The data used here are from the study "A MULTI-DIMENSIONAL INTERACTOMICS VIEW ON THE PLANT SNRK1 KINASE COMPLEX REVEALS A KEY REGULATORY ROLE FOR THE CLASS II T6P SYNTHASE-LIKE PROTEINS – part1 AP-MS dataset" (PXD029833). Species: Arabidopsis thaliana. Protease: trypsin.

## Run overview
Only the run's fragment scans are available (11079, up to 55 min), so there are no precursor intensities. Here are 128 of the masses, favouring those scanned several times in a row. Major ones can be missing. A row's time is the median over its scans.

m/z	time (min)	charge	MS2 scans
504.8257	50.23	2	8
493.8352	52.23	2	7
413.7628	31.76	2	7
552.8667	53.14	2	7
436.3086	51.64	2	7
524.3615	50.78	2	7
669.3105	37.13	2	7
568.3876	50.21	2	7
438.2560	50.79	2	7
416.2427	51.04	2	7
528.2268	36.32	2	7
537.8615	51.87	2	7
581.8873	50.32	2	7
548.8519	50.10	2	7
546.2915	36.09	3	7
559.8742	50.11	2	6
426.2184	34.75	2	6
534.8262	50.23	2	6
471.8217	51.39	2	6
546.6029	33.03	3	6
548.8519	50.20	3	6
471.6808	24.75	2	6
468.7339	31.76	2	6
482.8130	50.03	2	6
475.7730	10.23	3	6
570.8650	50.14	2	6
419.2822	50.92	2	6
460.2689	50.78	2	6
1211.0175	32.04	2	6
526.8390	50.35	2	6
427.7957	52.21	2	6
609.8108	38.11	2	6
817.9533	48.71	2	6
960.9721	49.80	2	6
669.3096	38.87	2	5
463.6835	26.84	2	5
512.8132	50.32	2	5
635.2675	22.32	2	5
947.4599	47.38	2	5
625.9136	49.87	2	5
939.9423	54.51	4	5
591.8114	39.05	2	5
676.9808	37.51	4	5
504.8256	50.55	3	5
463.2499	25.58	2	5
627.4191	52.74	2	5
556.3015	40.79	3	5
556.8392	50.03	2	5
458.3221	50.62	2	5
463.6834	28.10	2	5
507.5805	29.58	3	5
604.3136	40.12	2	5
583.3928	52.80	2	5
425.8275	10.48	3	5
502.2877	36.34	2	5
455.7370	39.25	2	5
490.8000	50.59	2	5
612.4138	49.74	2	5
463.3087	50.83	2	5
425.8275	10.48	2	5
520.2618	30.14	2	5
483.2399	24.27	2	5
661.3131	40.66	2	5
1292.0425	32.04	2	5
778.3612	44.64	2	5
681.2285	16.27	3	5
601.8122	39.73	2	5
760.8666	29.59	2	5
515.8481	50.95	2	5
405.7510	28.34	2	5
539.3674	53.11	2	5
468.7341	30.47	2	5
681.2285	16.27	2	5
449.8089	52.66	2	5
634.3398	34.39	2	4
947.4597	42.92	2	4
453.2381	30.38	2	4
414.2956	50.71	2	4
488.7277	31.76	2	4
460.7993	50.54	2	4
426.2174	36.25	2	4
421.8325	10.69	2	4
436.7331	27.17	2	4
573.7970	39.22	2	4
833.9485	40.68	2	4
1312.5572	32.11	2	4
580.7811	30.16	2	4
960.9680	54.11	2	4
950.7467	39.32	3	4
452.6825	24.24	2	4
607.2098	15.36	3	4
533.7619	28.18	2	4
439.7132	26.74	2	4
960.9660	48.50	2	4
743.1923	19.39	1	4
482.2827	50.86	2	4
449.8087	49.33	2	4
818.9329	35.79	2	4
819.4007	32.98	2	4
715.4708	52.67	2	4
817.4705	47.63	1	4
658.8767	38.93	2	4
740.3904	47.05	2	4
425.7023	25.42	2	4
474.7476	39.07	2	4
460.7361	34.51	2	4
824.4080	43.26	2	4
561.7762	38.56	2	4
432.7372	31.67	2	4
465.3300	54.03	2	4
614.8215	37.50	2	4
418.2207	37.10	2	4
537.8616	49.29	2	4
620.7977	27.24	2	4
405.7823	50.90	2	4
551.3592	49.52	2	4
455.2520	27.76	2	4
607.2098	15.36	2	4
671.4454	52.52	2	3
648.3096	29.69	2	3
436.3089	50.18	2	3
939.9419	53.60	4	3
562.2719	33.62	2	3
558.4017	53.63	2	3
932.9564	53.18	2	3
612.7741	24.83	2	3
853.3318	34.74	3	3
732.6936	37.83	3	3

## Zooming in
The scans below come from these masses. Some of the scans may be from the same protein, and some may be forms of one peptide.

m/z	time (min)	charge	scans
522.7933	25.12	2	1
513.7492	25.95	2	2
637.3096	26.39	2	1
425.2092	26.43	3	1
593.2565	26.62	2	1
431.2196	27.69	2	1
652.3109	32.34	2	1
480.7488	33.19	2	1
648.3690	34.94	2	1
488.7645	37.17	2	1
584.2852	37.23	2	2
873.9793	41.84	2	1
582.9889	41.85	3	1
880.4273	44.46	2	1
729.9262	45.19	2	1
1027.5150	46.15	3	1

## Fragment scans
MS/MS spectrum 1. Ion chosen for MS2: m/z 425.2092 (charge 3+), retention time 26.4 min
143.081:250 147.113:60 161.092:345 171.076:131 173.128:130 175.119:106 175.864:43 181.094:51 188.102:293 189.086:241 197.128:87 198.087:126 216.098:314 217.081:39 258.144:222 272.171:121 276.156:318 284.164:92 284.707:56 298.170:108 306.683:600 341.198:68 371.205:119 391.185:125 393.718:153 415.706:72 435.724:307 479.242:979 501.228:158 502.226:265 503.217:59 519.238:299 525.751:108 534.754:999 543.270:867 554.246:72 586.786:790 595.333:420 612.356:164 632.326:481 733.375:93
Top hit: TSQSEEPSRPR
Conf.: 0.99
Competing matches: n/a
Protein: U1 small nuclear ribonucleoprotein 70 kDa (RNU1, Q42404)
Labelled peaks: y9-NH3 2+ 534.754 | y8 2+ 479.242 | y9 2+ 543.270 | y10 2+ 586.786 | y5 2+ 306.683 | y5-NH3 595.333 | a2 161.092 | internal SQ 216.098 | y7 2+ 435.724 | internal SQ-CO 188.102 | b2 189.086 | y5 612.356 | b2-H2O 171.076 | internal SQ-H2O 198.087 | y2 272.171 | y6 2+ 371.205 | y5-NH3 2+ 298.170 | y1 175.119 | internal SE 217.081

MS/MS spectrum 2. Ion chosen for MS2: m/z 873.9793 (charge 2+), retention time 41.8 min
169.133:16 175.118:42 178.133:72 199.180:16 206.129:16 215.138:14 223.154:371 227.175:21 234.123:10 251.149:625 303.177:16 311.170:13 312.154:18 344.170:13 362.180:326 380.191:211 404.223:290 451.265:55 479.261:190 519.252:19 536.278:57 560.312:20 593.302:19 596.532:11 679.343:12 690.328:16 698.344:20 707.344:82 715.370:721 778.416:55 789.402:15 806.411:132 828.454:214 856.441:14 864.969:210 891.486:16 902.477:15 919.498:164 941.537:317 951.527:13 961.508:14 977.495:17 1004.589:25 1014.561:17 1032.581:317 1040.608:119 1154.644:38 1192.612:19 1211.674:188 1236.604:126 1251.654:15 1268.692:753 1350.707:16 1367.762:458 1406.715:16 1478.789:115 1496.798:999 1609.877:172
Top hit: HLEVGGNVLLPVDTAGR
Conf.: 0.99
Competing matches: n/a
Protein: Cleavage and polyadenylation specificity factor subunit 2 (CPSF100, Q9LKF9)
Labelled peaks: y15 1496.798 | y13 1268.692 | y7 715.370 | b2 251.149 | y14 1367.762 | a2 223.154 | b3-H2O 362.180 | b10 1032.581 | y9 941.537 | y4 404.223 | y8 828.454 | b3 380.191 | prec-H2O 2+ 864.969 | b4 479.261 | y12 1211.674 | y16 1609.877 | b9 919.498 | b8 806.411 | y10 1040.608 | y15-H2O 1478.789 | b7 707.344 | b5 536.278 | a4 451.265 | b16-NH3 2+ 778.416 | y1 175.118 | y11 1154.644 | a10 1004.589 | internal LL 227.175 | y7-NH3 698.344 | b6 593.302 | y5 519.252 | internal PVD 312.154 | b10-H2O 1014.561 | internal LL-CO 199.180 | y3 303.177 | b9-NH3 902.477 | y13-NH3 1251.654

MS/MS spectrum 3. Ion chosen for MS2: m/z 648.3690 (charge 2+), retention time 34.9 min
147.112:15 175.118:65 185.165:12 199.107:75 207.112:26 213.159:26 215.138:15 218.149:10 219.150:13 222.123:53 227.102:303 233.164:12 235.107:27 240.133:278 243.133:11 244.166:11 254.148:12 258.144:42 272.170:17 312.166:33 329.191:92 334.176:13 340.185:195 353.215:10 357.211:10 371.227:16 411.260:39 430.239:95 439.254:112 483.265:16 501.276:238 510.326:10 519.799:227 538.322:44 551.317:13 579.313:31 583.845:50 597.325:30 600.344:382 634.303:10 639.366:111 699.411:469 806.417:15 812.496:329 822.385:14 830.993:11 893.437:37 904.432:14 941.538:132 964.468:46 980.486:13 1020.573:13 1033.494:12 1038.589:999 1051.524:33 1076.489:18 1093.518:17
Top hit: EKPEIVVATPGR
Conf.: 0.99
Competing matches: n/a
Protein: DEAD-box ATP-dependent RNA helicase 13 (RH13, Q93Y39)
Labelled peaks: y10 1038.589 | y7 699.411 | y6 600.344 | y8 812.496 | internal PE 227.102 | b2-H2O 240.133 | y5 501.276 | y10 2+ 519.799 | b6-NH3 2+ 340.185 | y9 941.538 | internal PEIV 439.254 | prec-H2O 2+ 639.366 | y4 430.239 | y3 329.191 | internal TP 199.107 | y1 175.118 | y11 2+ 583.845 | internal PEIVV 538.322 | b2 258.144 | y3-NH3 312.166 | b5-H2O 579.313 | b5 597.325 | internal IV 213.159 | internal VVAT 371.227 | y5-H2O 483.265 | internal EI-CO 215.138 | y10-H2O 1020.573 | internal IV-CO 185.165 | internal EI 243.133

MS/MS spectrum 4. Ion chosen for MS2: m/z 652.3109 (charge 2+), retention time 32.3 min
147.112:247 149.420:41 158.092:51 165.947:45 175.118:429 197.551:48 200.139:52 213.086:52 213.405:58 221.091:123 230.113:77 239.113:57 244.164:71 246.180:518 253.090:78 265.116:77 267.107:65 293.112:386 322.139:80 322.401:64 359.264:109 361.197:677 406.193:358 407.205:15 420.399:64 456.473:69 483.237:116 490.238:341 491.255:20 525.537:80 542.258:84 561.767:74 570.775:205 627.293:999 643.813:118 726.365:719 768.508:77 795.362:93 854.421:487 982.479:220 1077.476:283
Top hit: YGTQQVHEWR
Conf.: 0.99
Competing matches: n/a
Protein: 2,3-bisphosphoglycerate-dependent phosphoglycerate mutase 2 (gpmA2, F4I8M8)
Labelled peaks: y4 627.293 | y5 726.365 | y2 361.197 | y6 854.421 | y1 175.118 | y3 490.238 | y7 982.479 | y9 2+ 570.775 | b2 221.091 | y7-NH3 2+ 483.237 | b3 322.139 | internal TQ 230.113 | y9-H2O 2+ 561.767 | internal HE 267.107 | internal HE-CO 239.113 | y1-NH3 158.092

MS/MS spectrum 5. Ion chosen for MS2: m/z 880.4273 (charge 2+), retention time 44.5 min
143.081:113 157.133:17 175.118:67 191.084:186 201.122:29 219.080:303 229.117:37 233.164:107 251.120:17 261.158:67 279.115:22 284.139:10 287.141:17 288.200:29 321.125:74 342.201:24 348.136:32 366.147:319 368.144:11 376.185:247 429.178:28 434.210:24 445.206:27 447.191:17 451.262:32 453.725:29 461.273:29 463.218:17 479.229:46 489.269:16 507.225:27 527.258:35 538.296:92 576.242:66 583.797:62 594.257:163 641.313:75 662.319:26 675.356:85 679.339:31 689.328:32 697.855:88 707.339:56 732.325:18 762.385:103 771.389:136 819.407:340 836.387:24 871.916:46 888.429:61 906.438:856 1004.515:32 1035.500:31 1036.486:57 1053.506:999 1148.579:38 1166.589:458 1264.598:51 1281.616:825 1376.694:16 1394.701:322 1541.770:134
Top hit: SMFLDLFSGSHSYLR
Conf.: 0.99
Competing matches: n/a
Protein: Coatomer subunit alpha-2 (At2g21390, Q9SJT9)
Labelled peaks: y9 1053.506 | y8 906.438 | y11 1281.616 | y10 1166.589 | y7 819.407 | y12 1394.701 | b3 366.147 | b2 219.080 | internal FLD 376.185 | a2 191.084 | b5 594.257 | y13 2+ 771.389 | y13 1541.770 | internal FL-CO 233.164 | y6 762.385 | y4 538.296 | y12 2+ 697.855 | y5 675.356 | y11 2+ 641.313 | y1 175.118 | internal FL 261.158 | b5-H2O 576.242 | y10 2+ 583.797 | y8-H2O 888.429 | y9-NH3 1036.486 | b6 707.339 | y11-NH3 1264.598 | prec-NH3 2+ 871.916 | b4 479.229 | y10-H2O 1148.579 | internal LD 229.117 | y9 2+ 527.258 | b6-H2O 689.328 | y3 451.262 | b3-H2O 348.136 | y9-H2O 1035.500 | internal LD-CO 201.122 | y8 2+ 453.725 | y2 288.200 | internal MFLD 507.225 | y8-NH3 2+ 445.206 | internal LDL 342.201 | internal MF 279.115 | internal DLFS 463.218 | internal MF-CO 251.120 | y12-H2O 1376.694 | internal FLDL 489.269

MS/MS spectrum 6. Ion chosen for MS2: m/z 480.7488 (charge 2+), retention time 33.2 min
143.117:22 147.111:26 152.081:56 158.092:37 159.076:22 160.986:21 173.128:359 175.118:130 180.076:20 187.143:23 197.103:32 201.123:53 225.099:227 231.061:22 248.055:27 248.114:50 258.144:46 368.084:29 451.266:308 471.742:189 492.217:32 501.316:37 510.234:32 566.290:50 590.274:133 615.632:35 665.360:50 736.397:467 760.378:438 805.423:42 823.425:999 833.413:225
Top hit: HSAVDYIR
Conf.: 0.99
Competing matches: n/a
Protein: CCR4-NOT transcription complex subunit 11 (AN1_LOCUS22628, A0A654G253)
Labelled peaks: y7 823.425 | y6 736.397 | y3 451.266 | b2 225.099 | prec-H2O 2+ 471.742 | y1 175.118 | y4 566.290 | y5 665.360 | internal SAV 258.144 | y7-H2O 805.423 | y1-NH3 158.092 | b5-H2O 492.217 | b5 510.234 | a2 197.103 | internal SA 159.076

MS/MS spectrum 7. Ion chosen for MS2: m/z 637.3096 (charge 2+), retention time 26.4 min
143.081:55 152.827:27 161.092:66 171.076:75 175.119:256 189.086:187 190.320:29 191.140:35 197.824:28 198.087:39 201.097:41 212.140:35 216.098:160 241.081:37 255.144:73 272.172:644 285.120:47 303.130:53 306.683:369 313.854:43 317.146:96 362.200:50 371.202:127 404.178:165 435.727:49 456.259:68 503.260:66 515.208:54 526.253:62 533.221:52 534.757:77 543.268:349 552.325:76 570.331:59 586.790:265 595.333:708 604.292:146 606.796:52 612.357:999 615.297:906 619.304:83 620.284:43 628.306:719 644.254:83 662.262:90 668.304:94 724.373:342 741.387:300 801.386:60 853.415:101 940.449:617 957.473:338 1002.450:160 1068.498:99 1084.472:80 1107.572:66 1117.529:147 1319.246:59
Same neutral mass as scan 1, in a different charge state and at about the same time. The peaks in common include scan 1's y1, y2, y5, y5 2+, y6 2+, y7 2+, y9 2+ and y10 2+.
Top hit: TSQSEEPSRPR
Conf.: 0.99
Competing matches: n/a
Protein: U1 small nuclear ribonucleoprotein 70 kDa (RNU1, Q42404)
Labelled peaks: y5 612.357 | prec-H2O 2+ 628.306 | y5-NH3 595.333 | y2 272.172 | y8-NH3 940.449 | y5 2+ 306.683 | y9 2+ 543.268 | y6-NH3 724.373 | y8 957.473 | y10 2+ 586.790 | y1 175.119 | b2 189.086 | b4 404.178 | b9 1002.450 | internal SQ 216.098 | y6 2+ 371.202 | y7-NH3 853.415 | y9-NH3 1068.498 | b3 317.146 | b6 662.262 | b6-H2O 644.254 | y9-NH3 2+ 534.757 | b2-H2O 171.076 | y2-NH3 255.144 | a2 161.092 | b5-H2O 515.208 | internal SQS 303.130 | b5 533.221 | y6-H2O 2+ 362.200 | y7 2+ 435.727 | internal SQS-H2O 285.120 | internal SQ-H2O 198.087

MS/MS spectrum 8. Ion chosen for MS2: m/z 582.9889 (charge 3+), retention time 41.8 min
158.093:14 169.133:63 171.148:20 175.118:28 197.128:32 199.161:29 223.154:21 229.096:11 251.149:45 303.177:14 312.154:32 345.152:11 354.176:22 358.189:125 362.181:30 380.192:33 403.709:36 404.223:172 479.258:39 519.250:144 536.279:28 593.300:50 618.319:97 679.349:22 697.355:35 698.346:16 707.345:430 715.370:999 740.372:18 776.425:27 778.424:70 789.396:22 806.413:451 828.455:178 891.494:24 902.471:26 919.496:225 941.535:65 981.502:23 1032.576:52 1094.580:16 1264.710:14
Same neutral mass as scan 2, at another charge and at about the same time. The peaks in common include scan 2's b10, y1, y3, y4, y5, y7, y8 and y9.
Top hit: HLEVGGNVLLPVDTAGR
Conf.: 0.99
Competing matches: n/a
Protein: Cleavage and polyadenylation specificity factor subunit 2 (CPSF100, Q9LKF9)
Labelled peaks: y7 715.370 | b8 806.413 | b7 707.345 | b9 919.496 | y8 828.455 | y4 404.223 | y5 519.250 | y7 2+ 358.189 | y6 618.319 | y9 941.535 | internal PV-CO 169.133 | b10 1032.576 | b6 593.300 | b2 251.149 | b4 479.258 | b8 2+ 403.709 | y7-H2O 697.355 | b3 380.192 | internal PV 197.128 | internal PVD 312.154 | b3-H2O 362.181 | b5 536.279 | y1 175.118 | b9-NH3 902.471 | b7 2+ 354.176 | a7 679.349 | a2 223.154 | y7-NH3 698.346 | y3 303.177 | y1-NH3 158.093

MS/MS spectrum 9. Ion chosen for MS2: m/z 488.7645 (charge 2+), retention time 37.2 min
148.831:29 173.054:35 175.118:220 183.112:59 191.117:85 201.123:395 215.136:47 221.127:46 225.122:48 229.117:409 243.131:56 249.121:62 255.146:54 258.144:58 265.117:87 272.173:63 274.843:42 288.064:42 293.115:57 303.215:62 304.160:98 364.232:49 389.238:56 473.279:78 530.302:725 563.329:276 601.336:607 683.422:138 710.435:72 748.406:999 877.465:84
Top hit: VEFAGGGALR
Conf.: 0.99
Competing matches: n/a
Protein: Cleavage and polyadenylation specificity factor subunit 2 (CPSF100, Q9LKF9)
Labelled peaks: y8 748.406 | y6 530.302 | y7 601.336 | b2 229.117 | a2 201.123 | y1 175.118 | y5 473.279

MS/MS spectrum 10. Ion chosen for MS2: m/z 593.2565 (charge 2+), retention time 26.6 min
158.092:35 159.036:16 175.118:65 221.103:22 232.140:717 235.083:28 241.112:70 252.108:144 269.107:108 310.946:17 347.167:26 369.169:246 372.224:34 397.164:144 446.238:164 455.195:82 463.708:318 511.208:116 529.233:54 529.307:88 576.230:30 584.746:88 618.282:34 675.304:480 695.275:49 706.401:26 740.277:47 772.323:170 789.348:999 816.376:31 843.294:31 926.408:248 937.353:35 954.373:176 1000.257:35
Top hit: GAMHNGGDVDGR
Conf.: 0.99
Competing matches: n/a
Protein: Cleavage and polyadenylation specificity factor subunit 2 (CPSF100, Q9LKF9)
Labelled peaks: y8 789.348 | y2 232.140 | y7 675.304 | y9 2+ 463.708 | y9 926.408 | a4 369.169 | b10 954.373 | y8-NH3 772.323 | y4 446.238 | internal HN 252.108 | b4 397.164 | b5 511.208 | internal MH 269.107 | prec-NH3 2+ 584.746 | y9-NH3 2+ 455.195 | internal MH-CO 241.112 | y1 175.118 | y10 2+ 529.233 | b8 740.277 | y1-NH3 158.092 | b10-NH3 937.353 | y6 618.282 | y3 347.167

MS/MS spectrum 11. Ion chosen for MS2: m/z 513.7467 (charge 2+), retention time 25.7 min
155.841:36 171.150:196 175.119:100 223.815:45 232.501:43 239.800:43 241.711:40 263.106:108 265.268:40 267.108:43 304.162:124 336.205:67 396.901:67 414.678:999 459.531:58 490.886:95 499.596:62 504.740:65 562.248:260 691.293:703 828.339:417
Top hit: VVHEEEER
Conf.: 0.99
Competing matches: n/a
Protein: Transcription initiation factor TFIID subunit 4b (TAF4B, F4K4L7)
Labelled peaks: y6 2+ 414.678 | y5 691.293 | y6 828.339 | y4 562.248 | a2 171.150 | y2 304.162 | y1 175.119 | b3 336.205 | prec-H2O 2+ 504.740 | internal HE 267.108

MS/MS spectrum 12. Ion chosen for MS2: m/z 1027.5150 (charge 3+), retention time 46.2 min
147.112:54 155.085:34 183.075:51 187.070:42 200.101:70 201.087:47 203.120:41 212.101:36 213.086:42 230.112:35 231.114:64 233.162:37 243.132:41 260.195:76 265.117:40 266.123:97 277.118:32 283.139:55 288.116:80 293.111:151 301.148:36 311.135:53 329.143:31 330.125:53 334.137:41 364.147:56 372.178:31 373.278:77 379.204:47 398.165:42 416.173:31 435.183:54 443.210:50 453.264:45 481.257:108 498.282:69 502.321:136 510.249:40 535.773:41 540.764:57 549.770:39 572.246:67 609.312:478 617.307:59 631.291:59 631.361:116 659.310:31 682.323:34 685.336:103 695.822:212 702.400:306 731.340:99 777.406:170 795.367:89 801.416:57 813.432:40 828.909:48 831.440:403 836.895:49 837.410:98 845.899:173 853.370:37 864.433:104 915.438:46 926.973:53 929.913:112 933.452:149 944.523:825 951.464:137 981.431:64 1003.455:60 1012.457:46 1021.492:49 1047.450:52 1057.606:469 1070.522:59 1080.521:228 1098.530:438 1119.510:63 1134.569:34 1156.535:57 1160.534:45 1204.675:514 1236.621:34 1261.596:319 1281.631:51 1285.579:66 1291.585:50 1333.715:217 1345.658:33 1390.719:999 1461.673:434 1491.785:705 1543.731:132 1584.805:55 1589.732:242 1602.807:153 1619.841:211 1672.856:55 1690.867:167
Top hit: VMIHQPASSFYEAQTGEFILEAEELLK
Conf.: 0.99
Competing matches: n/a
Protein: Chloroplastic ATP-dependent Clp protease proteolytic subunit 1 (clpP1, P56772)
Labelled peaks: y8 944.523 | y13 1491.785 | y10 1204.675 | b5 609.312 | y9 1057.606 | b10 1098.530 | b13 1461.673 | y7 831.440 | b11 1261.596 | y6 702.400 | b14 1589.732 | b10-H2O 1080.521 | y11 1333.715 | b12 2+ 695.822 | y14 1619.841 | b15 2+ 845.899 | b7 777.406 | y15 1690.867 | y14-NH3 1602.807 | internal YE 293.111 | b9-H2O 933.452 | b9 951.464 | y4 502.321 | y5 631.361 | b17-H2O 2+ 929.913 | b4 481.257 | b8 864.433 | b13 2+ 731.340 | internal HQ 266.123 | b14 2+ 795.367 | internal TGE 288.116 | y3 373.278 | y2 260.195 | internal AQ 200.101 | b2 231.114 | b18-H2O 2+ 1003.455 | y14-H2O 2+ 801.416 | b10-H2O 2+ 540.764 | internal YEA 364.147 | internal FY-CO 283.139 | y15-H2O 1672.856 | y1 147.112 | internal TGEF 435.183 | internal FY 311.135 | internal EAE 330.125 | internal EA-H2O 183.075 | internal LEAE 443.210 | b15-H2O 2+ 836.895 | internal EA 201.087 | internal IHQ 379.204 | b18 2+ 1012.457 | a4 453.264 | internal SFY 398.165 | internal GE 187.070 | internal GEF 334.137 | internal LE 243.132 | a2 203.120 | y7-H2O 813.432 | internal YE-CO 265.117 | internal MIHQ 510.249 | b10 2+ 549.770 | internal AQT 301.148 | internal QT-H2O 212.101 | internal QT 230.112 | internal EF 277.118 | internal QTGE 416.173 | internal EAQ 329.143

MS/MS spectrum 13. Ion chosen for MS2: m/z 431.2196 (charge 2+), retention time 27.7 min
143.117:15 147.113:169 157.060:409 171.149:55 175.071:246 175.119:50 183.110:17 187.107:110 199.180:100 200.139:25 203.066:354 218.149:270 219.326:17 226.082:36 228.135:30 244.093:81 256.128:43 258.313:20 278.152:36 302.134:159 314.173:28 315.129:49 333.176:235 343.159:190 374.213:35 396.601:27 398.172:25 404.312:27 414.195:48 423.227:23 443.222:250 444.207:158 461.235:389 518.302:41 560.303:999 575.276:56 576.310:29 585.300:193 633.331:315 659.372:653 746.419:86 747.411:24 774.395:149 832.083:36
Top hit: SDVVQDAK
Conf.: 0.99
Competing matches: n/a
Protein: Coatomer subunit alpha-2 (At2g21390, Q9SJT9) (or a close relative)
Labelled peaks: y5 560.303 | y6 659.372 | y4 461.235 | b2 203.066 | y2 218.149 | y4-H2O 443.222 | a2 175.071 | y3 333.176 | internal VQD 343.159 | y1 147.113 | b3 302.134 | y4-NH3 444.207 | y7 774.395 | internal QD 244.093 | internal QDA 315.129 | internal VQDA 414.195 | internal VQ 228.135 | internal DVV 314.173 | y2-H2O 200.139

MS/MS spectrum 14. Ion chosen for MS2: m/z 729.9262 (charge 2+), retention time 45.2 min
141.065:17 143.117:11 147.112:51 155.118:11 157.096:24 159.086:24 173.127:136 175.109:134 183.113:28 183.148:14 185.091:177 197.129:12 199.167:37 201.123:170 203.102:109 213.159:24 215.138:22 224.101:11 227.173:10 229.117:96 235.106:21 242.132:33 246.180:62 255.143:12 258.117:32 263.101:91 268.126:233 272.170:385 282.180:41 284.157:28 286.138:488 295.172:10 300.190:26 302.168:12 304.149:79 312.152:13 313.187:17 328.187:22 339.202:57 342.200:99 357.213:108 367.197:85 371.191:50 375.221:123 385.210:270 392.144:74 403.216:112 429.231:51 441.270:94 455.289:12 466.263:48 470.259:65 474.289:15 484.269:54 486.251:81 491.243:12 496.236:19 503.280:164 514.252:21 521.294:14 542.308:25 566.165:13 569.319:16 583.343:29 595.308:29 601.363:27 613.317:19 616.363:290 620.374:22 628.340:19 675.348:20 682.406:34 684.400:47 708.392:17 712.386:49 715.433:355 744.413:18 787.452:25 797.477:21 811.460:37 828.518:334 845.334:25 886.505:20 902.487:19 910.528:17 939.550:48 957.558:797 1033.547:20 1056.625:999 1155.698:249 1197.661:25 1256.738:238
Top hit: TTTVVEIVLQEVK
Conf.: 0.99
Competing matches: n/a
Protein: DNA helicase (C24_LOCUS7248, A0A5S9WWT1)
Labelled peaks: y9 1056.625 | y8 957.558 | b3-H2O 286.138 | y6 715.433 | y7 828.518 | y5 616.363 | b4-H2O 385.210 | y10 1155.698 | y11 1256.738 | b2-H2O 185.091 | internal TV 201.123 | y4 503.280 | internal TV-CO 173.127 | a2 175.109 | y3 375.221 | b4 403.216 | b2 203.102 | y3-H2O 357.213 | internal VEI 342.200 | internal VE 229.117 | internal VVEI 441.270 | y4-NH3 486.251 | b3 304.149 | internal VLQE 470.259 | y2 246.180 | b5-H2O 484.269 | y1 147.112 | internal TVVE 429.231 | internal LQE 371.191 | y8-H2O 939.550 | internal TVV-H2O 282.180 | internal TV-H2O 183.113 | internal TTV-H2O 284.157 | internal TVV 300.190 | internal IV 213.159 | internal VVE 328.187 | b6-H2O 613.317 | b7 744.413 | internal TTV 302.168

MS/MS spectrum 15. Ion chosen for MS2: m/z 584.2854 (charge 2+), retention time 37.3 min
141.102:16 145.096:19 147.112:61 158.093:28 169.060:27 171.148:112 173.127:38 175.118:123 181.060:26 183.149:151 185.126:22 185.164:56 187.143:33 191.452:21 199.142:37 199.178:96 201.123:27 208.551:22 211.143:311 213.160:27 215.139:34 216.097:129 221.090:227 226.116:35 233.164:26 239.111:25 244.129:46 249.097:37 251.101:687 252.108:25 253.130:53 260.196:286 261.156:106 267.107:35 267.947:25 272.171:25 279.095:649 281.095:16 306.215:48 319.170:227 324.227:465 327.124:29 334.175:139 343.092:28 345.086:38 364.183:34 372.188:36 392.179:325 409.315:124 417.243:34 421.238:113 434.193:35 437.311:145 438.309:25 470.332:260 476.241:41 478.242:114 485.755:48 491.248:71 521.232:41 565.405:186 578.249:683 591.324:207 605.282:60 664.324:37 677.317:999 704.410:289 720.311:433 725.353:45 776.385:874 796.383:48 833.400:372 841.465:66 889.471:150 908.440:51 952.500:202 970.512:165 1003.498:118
Top hit: DYIVVGSDSGR
Conf.: 0.99
Competing matches: n/a
Protein: Spliceosome-associated protein 130 A (SAP130A, P0DKL4)
Labelled peaks: y7 677.317 | y8 776.385 | a2 251.101 | y6 578.249 | b2 279.095 | b3 392.179 | y3 319.170 | y9 889.471 | y1 175.118 | internal VV-CO 171.148 | b4 491.248 | internal IV-CO 185.164 | internal VGS 244.129 | y5 521.232 | internal VV 199.142 | internal VGS-H2O 226.116 | y4 434.193 | a3 364.183 | y1-NH3 158.093 | internal IV 213.160

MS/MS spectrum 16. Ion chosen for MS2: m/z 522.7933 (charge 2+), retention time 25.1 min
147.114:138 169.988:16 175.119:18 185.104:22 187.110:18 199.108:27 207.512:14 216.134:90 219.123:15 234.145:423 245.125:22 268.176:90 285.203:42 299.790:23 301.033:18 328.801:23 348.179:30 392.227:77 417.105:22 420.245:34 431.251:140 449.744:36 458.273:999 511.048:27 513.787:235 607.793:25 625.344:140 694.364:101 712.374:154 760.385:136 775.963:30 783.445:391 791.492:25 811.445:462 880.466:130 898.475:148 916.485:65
Top hit: KRPNESVSK
Conf.: 0.99
Competing matches: n/a
Protein: Histone deacetylase HDT2 (HDT2, Q56WH4)
Labelled peaks: b7 811.445 | y2 234.145 | a7 783.445 | prec-H2O 2+ 513.787 | b6 712.374 | b8 898.475 | b5 625.344 | y1 147.114 | y7 760.385 | b8-H2O 880.466 | b6-H2O 694.364 | y2-H2O 216.134 | b2-NH3 268.176 | y8 916.485 | b2 285.203 | b8 2+ 449.744 | y4 420.245 | b6-NH3 2+ 348.179

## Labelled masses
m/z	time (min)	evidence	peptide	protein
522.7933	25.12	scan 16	KRPNESVSK	HDT2
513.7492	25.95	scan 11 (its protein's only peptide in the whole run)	VVHEEEER	TAF4B (rests on one peptide)
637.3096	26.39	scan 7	TSQSEEPSRPR	RNU1
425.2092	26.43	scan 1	TSQSEEPSRPR	RNU1
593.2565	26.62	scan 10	GAMHNGGDVDGR	CPSF100
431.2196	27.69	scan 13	SDVVQDAK	At2g21390 (or a close relative)
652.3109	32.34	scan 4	YGTQQVHEWR	gpmA2
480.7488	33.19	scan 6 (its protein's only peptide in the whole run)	HSAVDYIR	CCR4-NOT transcription complex subunit 11 (A0A654G253) (rests on one peptide)
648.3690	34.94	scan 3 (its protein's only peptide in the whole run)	EKPEIVVATPGR	RH13 (rests on one peptide)
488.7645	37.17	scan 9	VEFAGGGALR	CPSF100
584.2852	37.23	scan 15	DYIVVGSDSGR	SAP130A
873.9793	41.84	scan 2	HLEVGGNVLLPVDTAGR	CPSF100
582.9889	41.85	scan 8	HLEVGGNVLLPVDTAGR	CPSF100
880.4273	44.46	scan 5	SMFLDLFSGSHSYLR	At2g21390
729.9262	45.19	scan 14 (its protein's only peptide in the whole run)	TTTVVEIVLQEVK	DNA helicase (A0A5S9WWT1) (rests on one peptide)
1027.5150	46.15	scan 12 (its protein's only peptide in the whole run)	VMIHQPASSFYEAQTGEFILEAEELLK	clpP1 (rests on one peptide)

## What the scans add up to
- Scans 2, 8, 9 and 10: 3 peptides of Cleavage and polyadenylation specificity factor subunit 2 (CPSF100, Q9LKF9). These scans cover residues 226-242, 498-509 and 681-690 of its 739 residues.
- Scans 5 and 13: 2 peptides of Coatomer subunit alpha-2 (At2g21390, Q9SJT9). These scans cover residues 404-411 and 952-966 of its 1218 residues. 1 of the peptides could also come from a close relative.